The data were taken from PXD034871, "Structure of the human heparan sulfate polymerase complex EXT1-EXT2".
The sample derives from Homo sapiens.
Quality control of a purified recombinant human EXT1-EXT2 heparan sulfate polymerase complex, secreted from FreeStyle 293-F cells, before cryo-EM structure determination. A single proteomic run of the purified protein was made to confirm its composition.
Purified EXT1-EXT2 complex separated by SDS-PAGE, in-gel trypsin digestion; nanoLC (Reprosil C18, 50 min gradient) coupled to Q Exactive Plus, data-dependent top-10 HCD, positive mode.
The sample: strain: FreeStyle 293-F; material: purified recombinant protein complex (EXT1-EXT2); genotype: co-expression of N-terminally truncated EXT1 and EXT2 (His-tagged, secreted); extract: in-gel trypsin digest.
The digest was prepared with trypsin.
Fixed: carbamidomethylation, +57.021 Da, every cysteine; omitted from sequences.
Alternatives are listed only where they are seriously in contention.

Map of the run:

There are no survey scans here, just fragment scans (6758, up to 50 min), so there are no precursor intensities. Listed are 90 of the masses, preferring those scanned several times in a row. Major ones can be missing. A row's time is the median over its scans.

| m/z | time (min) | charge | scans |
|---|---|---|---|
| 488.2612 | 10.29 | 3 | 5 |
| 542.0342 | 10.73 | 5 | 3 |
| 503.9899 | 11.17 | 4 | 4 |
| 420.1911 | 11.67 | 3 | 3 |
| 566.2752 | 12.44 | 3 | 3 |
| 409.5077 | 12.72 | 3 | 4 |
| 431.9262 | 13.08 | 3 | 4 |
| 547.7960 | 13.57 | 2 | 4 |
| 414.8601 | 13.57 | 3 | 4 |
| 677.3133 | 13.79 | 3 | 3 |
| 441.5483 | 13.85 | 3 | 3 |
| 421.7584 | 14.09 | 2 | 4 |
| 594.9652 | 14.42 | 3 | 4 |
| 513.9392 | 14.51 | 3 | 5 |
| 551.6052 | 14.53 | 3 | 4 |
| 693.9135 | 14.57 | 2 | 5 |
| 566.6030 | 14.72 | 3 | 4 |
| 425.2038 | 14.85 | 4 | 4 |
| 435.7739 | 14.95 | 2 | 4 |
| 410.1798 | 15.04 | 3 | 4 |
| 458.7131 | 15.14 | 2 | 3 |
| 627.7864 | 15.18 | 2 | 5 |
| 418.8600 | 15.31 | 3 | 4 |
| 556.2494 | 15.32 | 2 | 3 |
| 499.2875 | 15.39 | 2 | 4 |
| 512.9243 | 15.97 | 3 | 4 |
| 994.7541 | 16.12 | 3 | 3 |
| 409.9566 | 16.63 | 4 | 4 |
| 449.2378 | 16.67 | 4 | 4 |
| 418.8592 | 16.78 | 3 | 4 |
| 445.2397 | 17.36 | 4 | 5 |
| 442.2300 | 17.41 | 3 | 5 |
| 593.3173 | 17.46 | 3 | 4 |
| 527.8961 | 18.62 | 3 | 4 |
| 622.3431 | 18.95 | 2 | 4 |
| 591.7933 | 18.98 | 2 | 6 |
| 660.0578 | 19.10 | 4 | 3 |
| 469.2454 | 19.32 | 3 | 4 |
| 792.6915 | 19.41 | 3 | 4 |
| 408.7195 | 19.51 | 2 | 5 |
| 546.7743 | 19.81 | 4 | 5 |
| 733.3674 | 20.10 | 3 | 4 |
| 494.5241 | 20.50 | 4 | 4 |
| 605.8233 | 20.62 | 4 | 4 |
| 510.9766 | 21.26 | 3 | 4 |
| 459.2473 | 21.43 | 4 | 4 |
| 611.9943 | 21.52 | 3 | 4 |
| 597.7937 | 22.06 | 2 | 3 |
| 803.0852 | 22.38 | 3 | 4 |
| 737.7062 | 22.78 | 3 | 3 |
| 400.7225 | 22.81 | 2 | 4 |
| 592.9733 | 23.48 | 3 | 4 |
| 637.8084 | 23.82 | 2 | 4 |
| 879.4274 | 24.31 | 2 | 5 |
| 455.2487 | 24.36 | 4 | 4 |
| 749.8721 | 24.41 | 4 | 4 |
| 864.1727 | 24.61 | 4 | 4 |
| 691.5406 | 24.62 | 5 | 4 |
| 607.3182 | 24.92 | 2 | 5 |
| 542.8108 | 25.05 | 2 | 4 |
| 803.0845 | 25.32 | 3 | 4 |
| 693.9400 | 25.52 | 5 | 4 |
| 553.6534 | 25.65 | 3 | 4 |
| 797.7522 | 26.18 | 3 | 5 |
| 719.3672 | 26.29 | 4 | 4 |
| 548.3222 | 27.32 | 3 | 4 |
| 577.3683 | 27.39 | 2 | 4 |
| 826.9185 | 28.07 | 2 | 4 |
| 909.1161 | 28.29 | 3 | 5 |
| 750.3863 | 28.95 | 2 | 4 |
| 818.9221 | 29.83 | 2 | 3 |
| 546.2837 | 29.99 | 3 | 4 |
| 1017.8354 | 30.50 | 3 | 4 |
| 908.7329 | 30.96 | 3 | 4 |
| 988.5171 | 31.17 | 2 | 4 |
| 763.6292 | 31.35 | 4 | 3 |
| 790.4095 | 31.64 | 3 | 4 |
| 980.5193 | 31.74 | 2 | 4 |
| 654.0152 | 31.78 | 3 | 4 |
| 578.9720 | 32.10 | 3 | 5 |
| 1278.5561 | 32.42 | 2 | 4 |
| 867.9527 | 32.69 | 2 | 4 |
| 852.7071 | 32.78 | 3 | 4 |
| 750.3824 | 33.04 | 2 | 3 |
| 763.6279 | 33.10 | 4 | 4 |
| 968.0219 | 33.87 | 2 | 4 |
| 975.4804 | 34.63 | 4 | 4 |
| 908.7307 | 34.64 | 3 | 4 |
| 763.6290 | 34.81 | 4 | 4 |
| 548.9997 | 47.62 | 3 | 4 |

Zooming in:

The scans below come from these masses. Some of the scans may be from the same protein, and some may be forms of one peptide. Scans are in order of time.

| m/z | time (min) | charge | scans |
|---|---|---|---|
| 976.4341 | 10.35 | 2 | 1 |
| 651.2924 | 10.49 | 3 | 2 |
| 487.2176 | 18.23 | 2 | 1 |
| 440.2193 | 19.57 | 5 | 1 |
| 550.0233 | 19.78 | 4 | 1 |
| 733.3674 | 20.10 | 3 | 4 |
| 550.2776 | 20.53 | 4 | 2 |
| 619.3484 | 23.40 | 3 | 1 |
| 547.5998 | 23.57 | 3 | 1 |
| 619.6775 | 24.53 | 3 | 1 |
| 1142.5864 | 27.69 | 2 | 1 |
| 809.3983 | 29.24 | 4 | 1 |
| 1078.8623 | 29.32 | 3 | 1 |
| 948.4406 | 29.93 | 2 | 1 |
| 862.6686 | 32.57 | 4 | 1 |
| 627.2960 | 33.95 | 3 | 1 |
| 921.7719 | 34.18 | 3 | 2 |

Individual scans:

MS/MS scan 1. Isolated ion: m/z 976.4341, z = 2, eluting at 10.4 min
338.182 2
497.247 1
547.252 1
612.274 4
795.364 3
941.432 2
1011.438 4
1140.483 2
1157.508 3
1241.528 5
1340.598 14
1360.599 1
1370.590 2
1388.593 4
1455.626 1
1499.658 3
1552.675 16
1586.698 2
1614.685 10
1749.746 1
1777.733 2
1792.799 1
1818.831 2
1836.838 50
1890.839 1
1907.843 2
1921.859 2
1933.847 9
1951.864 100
ID: DGARPDVTESESGSPEYR
Posterior probability: 0.99
Protein: Alkaline phosphatase, placental type (ALPP, P05187) (or a close relative)
Labelled peaks:
y2	338.182
b5	497.247
y4-17	547.252
b6	612.274
y7	795.364
b9	941.432
y9	1011.438
y10	1140.483
b11	1157.508
y11	1241.528
y12	1340.598
a14	1360.599
b14-18	1370.590
b14	1388.593
y13	1455.626
y14	1552.675
a16	1586.698
b16	1614.685
y17-18	1818.831
y17	1836.838
precursor	1951.864

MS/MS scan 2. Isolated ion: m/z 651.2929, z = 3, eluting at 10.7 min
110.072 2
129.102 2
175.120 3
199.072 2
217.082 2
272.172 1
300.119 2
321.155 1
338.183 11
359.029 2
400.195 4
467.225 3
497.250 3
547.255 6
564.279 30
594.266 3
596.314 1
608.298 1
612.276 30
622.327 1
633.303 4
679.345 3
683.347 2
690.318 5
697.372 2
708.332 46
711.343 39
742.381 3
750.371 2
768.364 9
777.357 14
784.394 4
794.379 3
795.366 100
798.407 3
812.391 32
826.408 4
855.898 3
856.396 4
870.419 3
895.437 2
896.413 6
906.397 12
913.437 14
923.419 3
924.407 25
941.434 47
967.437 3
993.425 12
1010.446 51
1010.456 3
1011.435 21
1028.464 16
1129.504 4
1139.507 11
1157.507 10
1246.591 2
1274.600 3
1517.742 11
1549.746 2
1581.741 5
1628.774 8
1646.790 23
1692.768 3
Same neutral mass as scan 1, at another charge and at about the same time. Shared peaks include scan 1's b5, b6, b9, b11, y2, y7 and y9.
ID: DGARPDVTESESGSPEYR
Posterior probability: 0.99
Protein: Alkaline phosphatase, placental type (ALPP, P05187) (or a close relative)
Labelled peaks:
y1	175.120
internal ES-18	199.072
internal ES	217.082
y2-17	321.155
y2	338.183
b4	400.195
y3	467.225
b5	497.250
y4-17	547.255
y4	564.279
b6-18	594.266
b6	612.276
y5-18	633.303
a7	683.347
y6-18	690.318
y6	708.332
b7	711.343
y7-18	777.357
a8	784.394
b8-18	794.379
y7	795.366
b8	812.391
y8-18	906.397
a9	913.437
b9-18	923.419
y8	924.407
b9	941.434
y9-18	993.425
b10-18	1010.456
y9	1011.435
b10	1028.464
b11-18	1139.507
b11	1157.507

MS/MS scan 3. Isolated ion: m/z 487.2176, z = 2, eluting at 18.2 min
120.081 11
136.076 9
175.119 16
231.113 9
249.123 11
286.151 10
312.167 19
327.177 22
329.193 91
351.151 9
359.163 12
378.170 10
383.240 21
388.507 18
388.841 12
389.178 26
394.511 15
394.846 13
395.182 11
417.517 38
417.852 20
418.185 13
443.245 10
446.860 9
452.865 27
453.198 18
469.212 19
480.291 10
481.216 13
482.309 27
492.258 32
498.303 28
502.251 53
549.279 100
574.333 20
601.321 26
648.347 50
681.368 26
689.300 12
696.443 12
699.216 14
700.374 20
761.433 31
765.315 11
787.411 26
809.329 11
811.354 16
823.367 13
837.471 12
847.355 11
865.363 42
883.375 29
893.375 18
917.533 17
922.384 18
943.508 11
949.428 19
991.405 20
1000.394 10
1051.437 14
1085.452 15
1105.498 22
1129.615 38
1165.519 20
ID: none found

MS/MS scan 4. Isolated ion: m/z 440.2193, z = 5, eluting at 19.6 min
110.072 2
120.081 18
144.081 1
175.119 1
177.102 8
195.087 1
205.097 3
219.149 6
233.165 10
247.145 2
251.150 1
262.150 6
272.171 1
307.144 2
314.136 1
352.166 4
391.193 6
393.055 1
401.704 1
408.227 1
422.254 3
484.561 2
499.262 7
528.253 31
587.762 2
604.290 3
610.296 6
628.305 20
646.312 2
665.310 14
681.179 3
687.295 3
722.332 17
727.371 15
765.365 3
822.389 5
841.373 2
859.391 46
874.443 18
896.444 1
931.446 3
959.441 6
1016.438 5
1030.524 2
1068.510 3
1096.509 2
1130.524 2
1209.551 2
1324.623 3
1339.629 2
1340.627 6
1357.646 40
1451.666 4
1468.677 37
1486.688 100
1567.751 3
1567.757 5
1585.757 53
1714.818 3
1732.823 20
ID: GFFLFVEGGRIDHGHHESR
Posterior probability: 0.99
Protein: Alkaline phosphatase, placental type (ALPP, P05187) (or a close relative)
Labelled peaks:
Imm-H	110.072
Imm-F	120.081
y1	175.119
a2	177.102
internal HG	195.087
b2	205.097
internal FV-28	219.149
internal FV	247.145
y2	262.150
b3	352.166
y3	391.193
internal FFL	408.227
y4	528.253
y5	665.310
y6	722.332
y7-18	841.373
y7	859.391
y12-18	1339.629
y12-17	1340.627
y12	1357.646
y13-18	1468.677
y13	1486.688
y14-18	1567.751
y14	1585.757
y15-18	1714.818
y15	1732.823

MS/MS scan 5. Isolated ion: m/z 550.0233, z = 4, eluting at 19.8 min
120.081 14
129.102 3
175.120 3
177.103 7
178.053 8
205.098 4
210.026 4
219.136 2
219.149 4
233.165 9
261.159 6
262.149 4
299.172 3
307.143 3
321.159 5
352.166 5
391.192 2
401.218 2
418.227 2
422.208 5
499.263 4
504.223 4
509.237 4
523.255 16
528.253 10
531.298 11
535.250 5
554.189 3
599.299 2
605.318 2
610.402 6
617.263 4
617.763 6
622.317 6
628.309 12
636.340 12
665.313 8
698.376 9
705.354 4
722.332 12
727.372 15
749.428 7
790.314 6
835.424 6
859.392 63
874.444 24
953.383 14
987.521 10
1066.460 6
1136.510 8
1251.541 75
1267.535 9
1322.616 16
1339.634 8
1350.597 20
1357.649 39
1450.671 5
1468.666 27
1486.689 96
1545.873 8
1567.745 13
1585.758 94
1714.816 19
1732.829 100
Same neutral mass as scan 4, at another charge and at about the same time. The peaks in common include scan 4's y4, y5, y6, y7, y12, y13, y14 and y15.
ID: GFFLFVEGGRIDHGHHESR
Posterior probability: 0.99
Protein: Alkaline phosphatase, placental type (ALPP, P05187) (or a close relative)
Labelled peaks:
Imm-F	120.081
y1	175.120
a2	177.103
b2	205.098
internal FL-28	233.165
internal FL	261.159
y2	262.149
b3	352.166
y3	391.192
y4	528.253
y9-18^2	535.250
y5	665.313
y6	722.332
b15^2	835.424
y7	859.392
y12-18	1339.634
y12	1357.649
y13-18	1468.666
y13	1486.689
y14-18	1567.745
y14	1585.758
y15-18	1714.816
y15	1732.829

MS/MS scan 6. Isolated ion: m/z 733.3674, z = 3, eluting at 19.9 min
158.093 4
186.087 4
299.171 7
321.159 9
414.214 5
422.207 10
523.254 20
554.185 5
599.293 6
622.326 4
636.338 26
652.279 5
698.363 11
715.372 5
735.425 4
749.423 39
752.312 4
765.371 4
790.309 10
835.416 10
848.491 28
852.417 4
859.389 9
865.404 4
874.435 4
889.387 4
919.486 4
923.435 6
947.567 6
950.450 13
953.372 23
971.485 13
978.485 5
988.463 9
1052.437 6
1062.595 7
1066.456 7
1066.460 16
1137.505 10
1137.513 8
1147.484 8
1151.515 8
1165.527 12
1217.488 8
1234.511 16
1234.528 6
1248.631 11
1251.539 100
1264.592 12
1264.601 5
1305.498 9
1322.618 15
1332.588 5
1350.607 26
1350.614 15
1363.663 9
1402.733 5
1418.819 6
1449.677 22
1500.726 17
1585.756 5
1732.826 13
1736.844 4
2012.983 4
ID: GFFLFVEGGRIDHGHHESR picked at isotope +1
Posterior probability: 0.60
Not ruled out: another sequence or form (confidence 0.40)
Protein: Alkaline phosphatase, placental type (ALPP, P05187) (or a close relative), if the peptide is right
Labelled peaks:
y1-17	158.093
b15^2	835.416
y7	859.389
y17-17^2	988.463
y14	1585.756
y15	1732.826

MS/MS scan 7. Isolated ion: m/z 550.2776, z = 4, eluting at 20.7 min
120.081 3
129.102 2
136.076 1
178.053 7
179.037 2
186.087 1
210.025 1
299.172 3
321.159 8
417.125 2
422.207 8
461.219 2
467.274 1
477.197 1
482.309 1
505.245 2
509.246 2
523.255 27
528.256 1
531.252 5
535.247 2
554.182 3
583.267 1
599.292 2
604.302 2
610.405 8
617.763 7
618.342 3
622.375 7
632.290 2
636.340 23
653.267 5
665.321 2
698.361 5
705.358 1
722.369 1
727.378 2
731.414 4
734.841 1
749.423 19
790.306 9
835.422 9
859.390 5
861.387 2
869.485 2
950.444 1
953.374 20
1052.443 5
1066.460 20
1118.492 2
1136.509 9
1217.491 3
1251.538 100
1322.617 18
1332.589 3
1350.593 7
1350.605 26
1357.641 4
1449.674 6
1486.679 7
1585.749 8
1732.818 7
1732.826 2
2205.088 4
ID: GFFLFVEGGRIDHGHHESR picked at isotope +1
Posterior probability: 0.70
Not ruled out: another sequence or form (confidence 0.30)
Protein: Alkaline phosphatase, placental type (ALPP, P05187) (or a close relative), if the peptide is right
Labelled peaks:
Imm-F	120.081
y4	528.256
y9-18^2	535.247
y5	665.321
y13-18^2	734.841
b15^2	835.422
y7	859.390
y12	1357.641
y13	1486.679
y14	1585.749
y15	1732.826

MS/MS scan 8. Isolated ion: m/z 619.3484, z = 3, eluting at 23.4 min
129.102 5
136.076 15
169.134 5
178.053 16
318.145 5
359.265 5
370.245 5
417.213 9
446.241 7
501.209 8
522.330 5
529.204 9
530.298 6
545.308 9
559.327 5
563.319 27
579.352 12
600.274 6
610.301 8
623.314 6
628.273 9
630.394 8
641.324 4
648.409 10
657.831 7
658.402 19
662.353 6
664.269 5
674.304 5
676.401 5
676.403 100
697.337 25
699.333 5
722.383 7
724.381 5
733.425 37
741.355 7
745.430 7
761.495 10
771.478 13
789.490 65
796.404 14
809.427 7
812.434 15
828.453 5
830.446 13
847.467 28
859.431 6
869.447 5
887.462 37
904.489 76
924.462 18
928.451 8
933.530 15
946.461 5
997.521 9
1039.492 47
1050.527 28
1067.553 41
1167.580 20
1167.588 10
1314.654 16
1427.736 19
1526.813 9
ID: KAYTVLLYGNGPGYVLK
Posterior probability: 0.99
Protein: Alkaline phosphatase, placental type (ALPP, P05187) (or a close relative)
Labelled peaks:
y1-18	129.102
Imm-Y	136.076
internal PGY	318.145
y3	359.265
internal PGYV	417.213
b4-18	446.241
y4	522.330
internal PGYVL	530.298
b5-18	545.308
b5	563.319
y5	579.352
a6	648.409
b6	676.403
y7	733.425
a7	761.495
b7-18	771.478
b7	789.490
y8-17	830.446
y8	847.467
y9-17	887.462
y9	904.489
y10-17	1050.527
y10	1067.553

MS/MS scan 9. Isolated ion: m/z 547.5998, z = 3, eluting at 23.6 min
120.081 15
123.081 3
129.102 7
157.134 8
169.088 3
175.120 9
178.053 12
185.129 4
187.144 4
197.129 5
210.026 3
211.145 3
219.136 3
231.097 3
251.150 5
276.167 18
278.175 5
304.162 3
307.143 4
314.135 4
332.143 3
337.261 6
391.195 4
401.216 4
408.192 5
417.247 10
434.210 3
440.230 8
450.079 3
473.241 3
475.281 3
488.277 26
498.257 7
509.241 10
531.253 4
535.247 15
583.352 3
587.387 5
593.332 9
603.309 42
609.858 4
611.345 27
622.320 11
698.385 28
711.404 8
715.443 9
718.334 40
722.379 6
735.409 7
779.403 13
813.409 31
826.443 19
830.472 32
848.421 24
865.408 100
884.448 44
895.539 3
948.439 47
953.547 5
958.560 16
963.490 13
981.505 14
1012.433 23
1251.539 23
ID: ALTETIM(ox)FDDAIER
Posterior probability: 0.99
Protein: Alkaline phosphatase, placental type (ALPP, P05187) (or a close relative)
Labelled peaks:
Imm-F	120.081
a2	157.134
y1	175.120
b2	185.129
y2	304.162
internal TET-18	314.135
internal TET	332.143
internal IM(ox)F	408.192
y3	417.247
y4	488.277
b5-18	498.257
internal TIM(ox)F	509.241
y5	603.309
b6-18	611.345
y6	718.334
y7	865.408
y8-64	948.439
y8	1012.433

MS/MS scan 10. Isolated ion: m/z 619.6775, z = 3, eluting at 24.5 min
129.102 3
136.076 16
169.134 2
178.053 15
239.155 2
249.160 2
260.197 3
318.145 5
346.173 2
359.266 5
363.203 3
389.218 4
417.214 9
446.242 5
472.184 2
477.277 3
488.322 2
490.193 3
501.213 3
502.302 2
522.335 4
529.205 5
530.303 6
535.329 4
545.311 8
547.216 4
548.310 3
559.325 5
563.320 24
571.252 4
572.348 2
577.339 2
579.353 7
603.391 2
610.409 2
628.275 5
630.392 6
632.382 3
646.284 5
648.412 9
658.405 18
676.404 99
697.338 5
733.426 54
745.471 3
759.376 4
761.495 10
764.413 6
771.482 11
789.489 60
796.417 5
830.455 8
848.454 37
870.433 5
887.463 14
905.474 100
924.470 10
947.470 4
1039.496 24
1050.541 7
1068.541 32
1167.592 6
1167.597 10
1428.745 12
Relative to scan 8, the neutral mass is about 0.99 Da heavier. The peaks in common include scan 8's b5, b6, b7, y3, y4, y5 and y7. Moved by the same mass: scan 8's y8 to 848.454, y9 to 905.474, y10 to 1068.541.
ID: KAYTVLLYGN(deam)GPGYVLK
Posterior probability: 0.99
Protein: Alkaline phosphatase, placental type (ALPP, P05187) (or a close relative)
Labelled peaks:
y1-18	129.102
Imm-Y	136.076
y2	260.197
internal PGY	318.145
b3-17	346.173
y3	359.266
b3	363.203
internal PGYV	417.214
b4-18	446.242
y4	522.335
a5	535.329
b5-18	545.311
b5	563.320
y5	579.353
a6	648.412
b6	676.404
y7	733.426
a7	761.495
b7-18	771.482
b7	789.489
y8	848.454
y9	905.474
y10	1068.541

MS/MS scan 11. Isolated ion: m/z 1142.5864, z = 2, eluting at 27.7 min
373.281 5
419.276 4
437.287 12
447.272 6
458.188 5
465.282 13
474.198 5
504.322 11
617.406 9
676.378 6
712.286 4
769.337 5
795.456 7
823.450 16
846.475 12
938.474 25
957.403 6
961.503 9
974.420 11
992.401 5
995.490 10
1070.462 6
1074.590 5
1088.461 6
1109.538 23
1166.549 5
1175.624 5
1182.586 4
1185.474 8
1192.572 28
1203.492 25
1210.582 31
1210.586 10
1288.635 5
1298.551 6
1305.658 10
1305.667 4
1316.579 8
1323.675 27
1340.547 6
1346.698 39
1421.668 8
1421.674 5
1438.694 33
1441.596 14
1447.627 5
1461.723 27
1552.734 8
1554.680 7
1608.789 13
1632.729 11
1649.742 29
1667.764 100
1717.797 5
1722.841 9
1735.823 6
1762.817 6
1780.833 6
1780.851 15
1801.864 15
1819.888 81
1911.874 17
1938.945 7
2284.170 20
ID: no peptide assigned

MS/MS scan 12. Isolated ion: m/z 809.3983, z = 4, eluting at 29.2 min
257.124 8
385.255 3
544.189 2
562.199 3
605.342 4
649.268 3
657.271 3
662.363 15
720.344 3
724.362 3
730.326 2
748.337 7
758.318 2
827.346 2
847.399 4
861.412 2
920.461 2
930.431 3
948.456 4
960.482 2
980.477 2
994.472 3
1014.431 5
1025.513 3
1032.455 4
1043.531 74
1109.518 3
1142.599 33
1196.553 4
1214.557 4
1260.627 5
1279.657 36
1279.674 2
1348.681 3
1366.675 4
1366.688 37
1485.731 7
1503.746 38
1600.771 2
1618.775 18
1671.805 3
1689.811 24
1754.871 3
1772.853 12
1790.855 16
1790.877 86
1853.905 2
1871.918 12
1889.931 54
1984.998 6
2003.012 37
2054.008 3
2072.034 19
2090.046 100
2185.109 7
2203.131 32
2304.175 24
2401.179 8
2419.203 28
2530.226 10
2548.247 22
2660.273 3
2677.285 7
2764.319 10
ID: AGQLTSEEDTLSLVTADHSHVFSFGGYPLR
Posterior probability: 0.99
Protein: Alkaline phosphatase, placental type (ALPP, P05187) (or a close relative)
Labelled peaks:
b3	257.124
y3	385.255
y5	605.342
y6	662.363
b10-18	1014.431
y9-18	1025.513
b10	1032.455
y9	1043.531
y10	1142.599
b12-18	1214.557
y11	1279.657
y12-18	1348.681
y12	1366.688
y13-18	1485.731
y13	1503.746
y14-18	1600.771
y14	1618.775
y15-18	1671.805
y15	1689.811
y16-18	1772.853
y16	1790.855
y17-18	1871.918
y17	1889.931
y18-18	1984.998
y18	2003.012
y19-18	2072.034
y19	2090.046
y20-18	2185.109
y20	2203.131
y21	2304.175
y22-18	2401.179
y22	2419.203
y23-18	2530.226
y23	2548.247
y24-17	2660.273
y24	2677.285
y25	2764.319

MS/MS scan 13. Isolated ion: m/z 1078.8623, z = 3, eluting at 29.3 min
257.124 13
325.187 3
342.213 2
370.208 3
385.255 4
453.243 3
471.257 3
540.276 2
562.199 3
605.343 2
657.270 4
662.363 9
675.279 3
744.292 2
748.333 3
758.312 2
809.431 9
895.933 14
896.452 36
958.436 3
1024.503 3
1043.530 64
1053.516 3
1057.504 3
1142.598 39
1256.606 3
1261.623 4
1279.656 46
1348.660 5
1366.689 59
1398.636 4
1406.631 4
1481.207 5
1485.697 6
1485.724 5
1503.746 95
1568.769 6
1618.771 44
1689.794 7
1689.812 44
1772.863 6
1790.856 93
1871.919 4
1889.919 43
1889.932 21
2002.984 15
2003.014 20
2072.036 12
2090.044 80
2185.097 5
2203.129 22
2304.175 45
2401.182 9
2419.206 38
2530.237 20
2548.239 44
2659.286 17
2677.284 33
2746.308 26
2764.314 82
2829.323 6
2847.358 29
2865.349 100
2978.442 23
The same neutral mass as scan 12, at another charge and at about the same time. Shared peaks include that scan's y18, y19, y20, y21, y22, y23, y24 and y25.
ID: AGQLTSEEDTLSLVTADHSHVFSFGGYPLR
Posterior probability: 0.99
Protein: Alkaline phosphatase, placental type (ALPP, P05187) (or a close relative)
Labelled peaks:
b3	257.124
a4	342.213
b4	370.208
y3	385.255
b5-18	453.243
b5	471.257
b6-18	540.276
y5	605.343
y6	662.363
y7	809.431
y16^2	895.933
y9	1043.530
y10	1142.598
y11	1279.656
y12	1366.689
y27-17^2	1481.207
y13	1503.746
y14	1618.771
y15	1689.812
y16-18	1772.863
y16	1790.856
y17-18	1871.919
y17	1889.932
y18	2003.014
y19-18	2072.036
y19	2090.044
y20	2203.129
y21	2304.175
y22-18	2401.182
y22	2419.206
y23-18	2530.237
y23	2548.239
y24-18	2659.286
y24	2677.284
y25-18	2746.308
y25	2764.314
y26-18	2847.358
y26	2865.349
y27	2978.442

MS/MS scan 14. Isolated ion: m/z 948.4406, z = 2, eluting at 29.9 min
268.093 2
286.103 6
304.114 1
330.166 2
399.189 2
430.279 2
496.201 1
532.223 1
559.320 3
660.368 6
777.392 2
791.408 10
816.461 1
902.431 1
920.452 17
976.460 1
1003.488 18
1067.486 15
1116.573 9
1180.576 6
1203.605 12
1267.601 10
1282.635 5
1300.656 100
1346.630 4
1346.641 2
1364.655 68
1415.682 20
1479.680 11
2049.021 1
ID: DSTLDPSLM(ox)EMTEAALR
Posterior probability: 0.99
Protein: Alkaline phosphatase, placental type (ALPP, P05187)
Labelled peaks:
b3-18	286.103
b3	304.114
internal TLD	330.166
b4-18	399.189
y4	430.279
b5	532.223
y5	559.320
y6	660.368
y7	791.408
y8	920.452
y9-64	1003.488
y9	1067.486
y10-64	1116.573
y10	1180.576
y11-64	1203.605
y11	1267.601
y12-64	1300.656
y12-18	1346.641
y12	1364.655
y13-64	1415.682
y13	1479.680

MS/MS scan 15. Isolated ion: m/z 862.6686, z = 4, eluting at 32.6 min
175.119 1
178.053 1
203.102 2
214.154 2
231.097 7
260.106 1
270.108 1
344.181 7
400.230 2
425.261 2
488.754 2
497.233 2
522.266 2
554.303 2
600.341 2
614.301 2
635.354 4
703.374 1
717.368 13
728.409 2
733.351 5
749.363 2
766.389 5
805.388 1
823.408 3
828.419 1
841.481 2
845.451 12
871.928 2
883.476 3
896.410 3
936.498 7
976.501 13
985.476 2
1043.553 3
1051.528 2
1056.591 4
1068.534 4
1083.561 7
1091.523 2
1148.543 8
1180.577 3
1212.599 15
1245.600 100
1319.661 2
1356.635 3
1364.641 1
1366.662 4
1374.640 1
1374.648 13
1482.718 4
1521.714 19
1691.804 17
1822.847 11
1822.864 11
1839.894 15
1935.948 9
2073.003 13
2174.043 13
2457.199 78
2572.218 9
ID: TELMQASLDPSVTHLMGLFEPGDMKYEIHR picked at isotope +2
Posterior probability: 0.80
Not ruled out: TELMQ(deam)ASLDPSVTHLMGLFEPGDMKYEIHR picked at isotope +1 (confidence 0.15)
Either deamidation, or the instrument picked a heavier isotope.
Protein: Alkaline phosphatase, placental type (ALPP, P05187)
Labelled peaks, assuming the first:
y1	175.119
a2	203.102
b2	231.097
internal MQ	260.106
internal PGD	270.108
b3	344.181
y3	425.261
y7^2	488.754
internal PSVTH	522.266
y4	554.303
y10-18^2	614.301
internal PSVTHL	635.354
y5	717.368
y6	845.451
y7	976.501
y8	1091.523
y9	1148.543
y20^2	1180.577
y10	1245.600
b13-17	1356.635
y11	1374.648
y12	1521.714
y14	1691.804
y15	1822.864
y16	1935.948
y17	2073.003
y18	2174.043
y21	2457.199
y22	2572.218

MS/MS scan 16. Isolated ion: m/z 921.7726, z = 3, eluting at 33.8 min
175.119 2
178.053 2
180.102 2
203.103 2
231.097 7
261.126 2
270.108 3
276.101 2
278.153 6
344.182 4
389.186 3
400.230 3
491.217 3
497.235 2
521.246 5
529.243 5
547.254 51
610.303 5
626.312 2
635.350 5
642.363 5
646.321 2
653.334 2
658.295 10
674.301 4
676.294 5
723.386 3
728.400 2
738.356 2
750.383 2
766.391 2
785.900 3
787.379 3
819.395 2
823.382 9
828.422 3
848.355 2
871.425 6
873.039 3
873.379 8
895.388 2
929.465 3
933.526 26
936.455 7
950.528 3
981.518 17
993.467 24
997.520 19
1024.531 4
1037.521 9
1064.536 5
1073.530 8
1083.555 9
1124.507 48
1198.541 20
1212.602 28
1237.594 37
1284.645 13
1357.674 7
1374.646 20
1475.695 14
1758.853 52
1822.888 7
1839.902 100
ID: TELM(ox)QASLDPSVTHLMGLFEPGDMK
Posterior probability: 0.99
Protein: Alkaline phosphatase, placental type (ALPP, P05187)
Labelled peaks:
a2	203.103
b2	231.097
y2-17	261.126
internal PGD	270.108
internal M(ox)Q	276.101
y2	278.153
b3	344.182
internal LM(ox)Q	389.186
b4	491.217
y9^2	497.235
y5-18	529.243
y5	547.254
y11-18^2	610.303
b6-64	626.312
internal PSVTHL	635.350
y6-18	658.295
y6	676.294
y13^2	738.356
y16-17^2	871.425
y8	936.455
y9	993.467
y10	1124.507
y11	1237.594
y12	1374.646
y13	1475.695
y16	1758.853

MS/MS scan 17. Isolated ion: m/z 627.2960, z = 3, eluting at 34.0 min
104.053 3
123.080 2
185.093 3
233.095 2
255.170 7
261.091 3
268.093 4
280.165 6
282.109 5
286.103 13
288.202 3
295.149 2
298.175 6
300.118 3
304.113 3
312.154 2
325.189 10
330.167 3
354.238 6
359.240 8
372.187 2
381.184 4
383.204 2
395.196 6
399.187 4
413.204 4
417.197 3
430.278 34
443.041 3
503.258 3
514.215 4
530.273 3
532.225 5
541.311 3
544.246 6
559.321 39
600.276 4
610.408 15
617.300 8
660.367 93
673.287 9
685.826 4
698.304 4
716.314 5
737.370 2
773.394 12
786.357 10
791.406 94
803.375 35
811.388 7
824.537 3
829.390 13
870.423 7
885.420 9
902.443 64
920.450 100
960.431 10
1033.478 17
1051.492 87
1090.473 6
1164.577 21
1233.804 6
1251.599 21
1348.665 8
Against scan 14, this peptide measures about 16.00 Da lighter. Recurring here: that scan's b3, b5, y4, y5, y6, y7 and y8. Shifted by that mass: scan 14's y9 to 1051.492, y10 to 1164.577, y11 to 1251.599, y12 to 1348.665.
ID: DSTLDPSLMEMTEAALR
Posterior probability: 0.99
Protein: Alkaline phosphatase, placental type (ALPP, P05187)
Labelled peaks:
Imm-M	104.053
internal PS	185.093
internal MT	233.095
internal ME	261.091
y5^2	280.165
internal DPS-18	282.109
b3-18	286.103
y2	288.202
internal PSL	298.175
internal DPS	300.118
b3	304.113
internal TLD-18	312.154
internal TLD	330.167
y3	359.240
b4-18	399.187
internal LDPS	413.204
b4	417.197
y4	430.278
b5-18	514.215
b5	532.225
y5-18	541.311
y5	559.321
y11-18^2	617.300
y6	660.367
b7-18	698.304
b7	716.314
y7-18	773.394
y7	791.406
b8-18	811.388
b8	829.390
y8-18	902.443
y8	920.450
b9	960.431
y9-18	1033.478
y9	1051.492
y10	1164.577
y11	1251.599
y12	1348.665

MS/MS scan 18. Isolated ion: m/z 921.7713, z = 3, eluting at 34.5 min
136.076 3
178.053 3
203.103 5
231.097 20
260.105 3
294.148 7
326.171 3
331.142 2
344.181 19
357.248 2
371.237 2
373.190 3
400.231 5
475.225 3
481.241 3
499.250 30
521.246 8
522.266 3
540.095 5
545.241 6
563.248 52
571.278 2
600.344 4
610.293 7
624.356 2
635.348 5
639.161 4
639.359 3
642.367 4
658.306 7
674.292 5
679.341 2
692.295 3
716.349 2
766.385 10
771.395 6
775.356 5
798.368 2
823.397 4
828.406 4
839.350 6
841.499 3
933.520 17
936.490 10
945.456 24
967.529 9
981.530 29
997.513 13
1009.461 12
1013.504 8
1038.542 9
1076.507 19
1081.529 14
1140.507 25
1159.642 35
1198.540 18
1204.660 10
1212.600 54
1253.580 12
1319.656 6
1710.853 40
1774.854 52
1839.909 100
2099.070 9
ID: TELMQASLDPSVTHLMGLFEPGDM(ox)K
Posterior probability: 0.99
Protein: Alkaline phosphatase, placental type (ALPP, P05187)
Labelled peaks:
a2	203.103
b2	231.097
y2	294.148
b3-18	326.171
internal MQA	331.142
b3	344.181
internal LMQ	373.190
b4	475.225
y5-64	499.250
internal PSVTH	522.266
y5-18	545.241
y5	563.248
internal PSVTHL	635.348
y6-18	674.292
y6	692.295
y7	839.350
y17^2	945.456
y9	1009.461
y10-64	1076.507
y10	1140.507
y11	1253.580
y16-64	1710.853
y16	1774.854

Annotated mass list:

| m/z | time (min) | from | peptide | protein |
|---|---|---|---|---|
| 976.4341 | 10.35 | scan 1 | DGARPDVTESESGSPEYR | ALPP (or a close relative) |
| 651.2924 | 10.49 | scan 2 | DGARPDVTESESGSPEYR | ALPP (or a close relative) |
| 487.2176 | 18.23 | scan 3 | unlabelled | - |
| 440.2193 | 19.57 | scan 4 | GFFLFVEGGRIDHGHHESR | ALPP (or a close relative) |
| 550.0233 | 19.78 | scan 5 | GFFLFVEGGRIDHGHHESR | ALPP (or a close relative) |
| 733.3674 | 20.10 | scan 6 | GFFLFVEGGRIDHGHHESR picked at isotope +1 (uncertain) | ALPP (or a close relative), if the peptide is right |
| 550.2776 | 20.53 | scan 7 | GFFLFVEGGRIDHGHHESR picked at isotope +1 (uncertain) | ALPP (or a close relative), if the peptide is right |
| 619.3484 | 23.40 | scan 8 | KAYTVLLYGNGPGYVLK | ALPP (or a close relative) |
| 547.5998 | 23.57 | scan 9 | ALTETIM(ox)FDDAIER | ALPP (or a close relative) |
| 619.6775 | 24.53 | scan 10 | KAYTVLLYGN(deam)GPGYVLK | ALPP (or a close relative) |
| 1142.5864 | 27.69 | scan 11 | unlabelled | - |
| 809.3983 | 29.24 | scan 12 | AGQLTSEEDTLSLVTADHSHVFSFGGYPLR | ALPP (or a close relative) |
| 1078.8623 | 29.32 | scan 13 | AGQLTSEEDTLSLVTADHSHVFSFGGYPLR | ALPP (or a close relative) |
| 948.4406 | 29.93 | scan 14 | DSTLDPSLM(ox)EMTEAALR | ALPP |
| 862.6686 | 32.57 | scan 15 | TELMQASLDPSVTHLMGLFEPGDMKYEIHR picked at isotope +2 (uncertain) | ALPP |
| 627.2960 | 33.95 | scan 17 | DSTLDPSLMEMTEAALR | ALPP |
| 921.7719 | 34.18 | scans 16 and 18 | TELM(ox)QASLDPSVTHLMGLFEPGDMK | ALPP |

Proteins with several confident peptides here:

- Scans 1, 2, 4, 5, 8, 9, 10, 12, 13, 14, 15, 16, 17 and 18: 8 peptides of Alkaline phosphatase, placental type (ALPP, P05187). These scans cover residues 273-319, 327-345, 349-392 and 408-442 of its 535 residues. 5 of the peptides could also come from a close relative. Scans 6 and 7 may belong here too.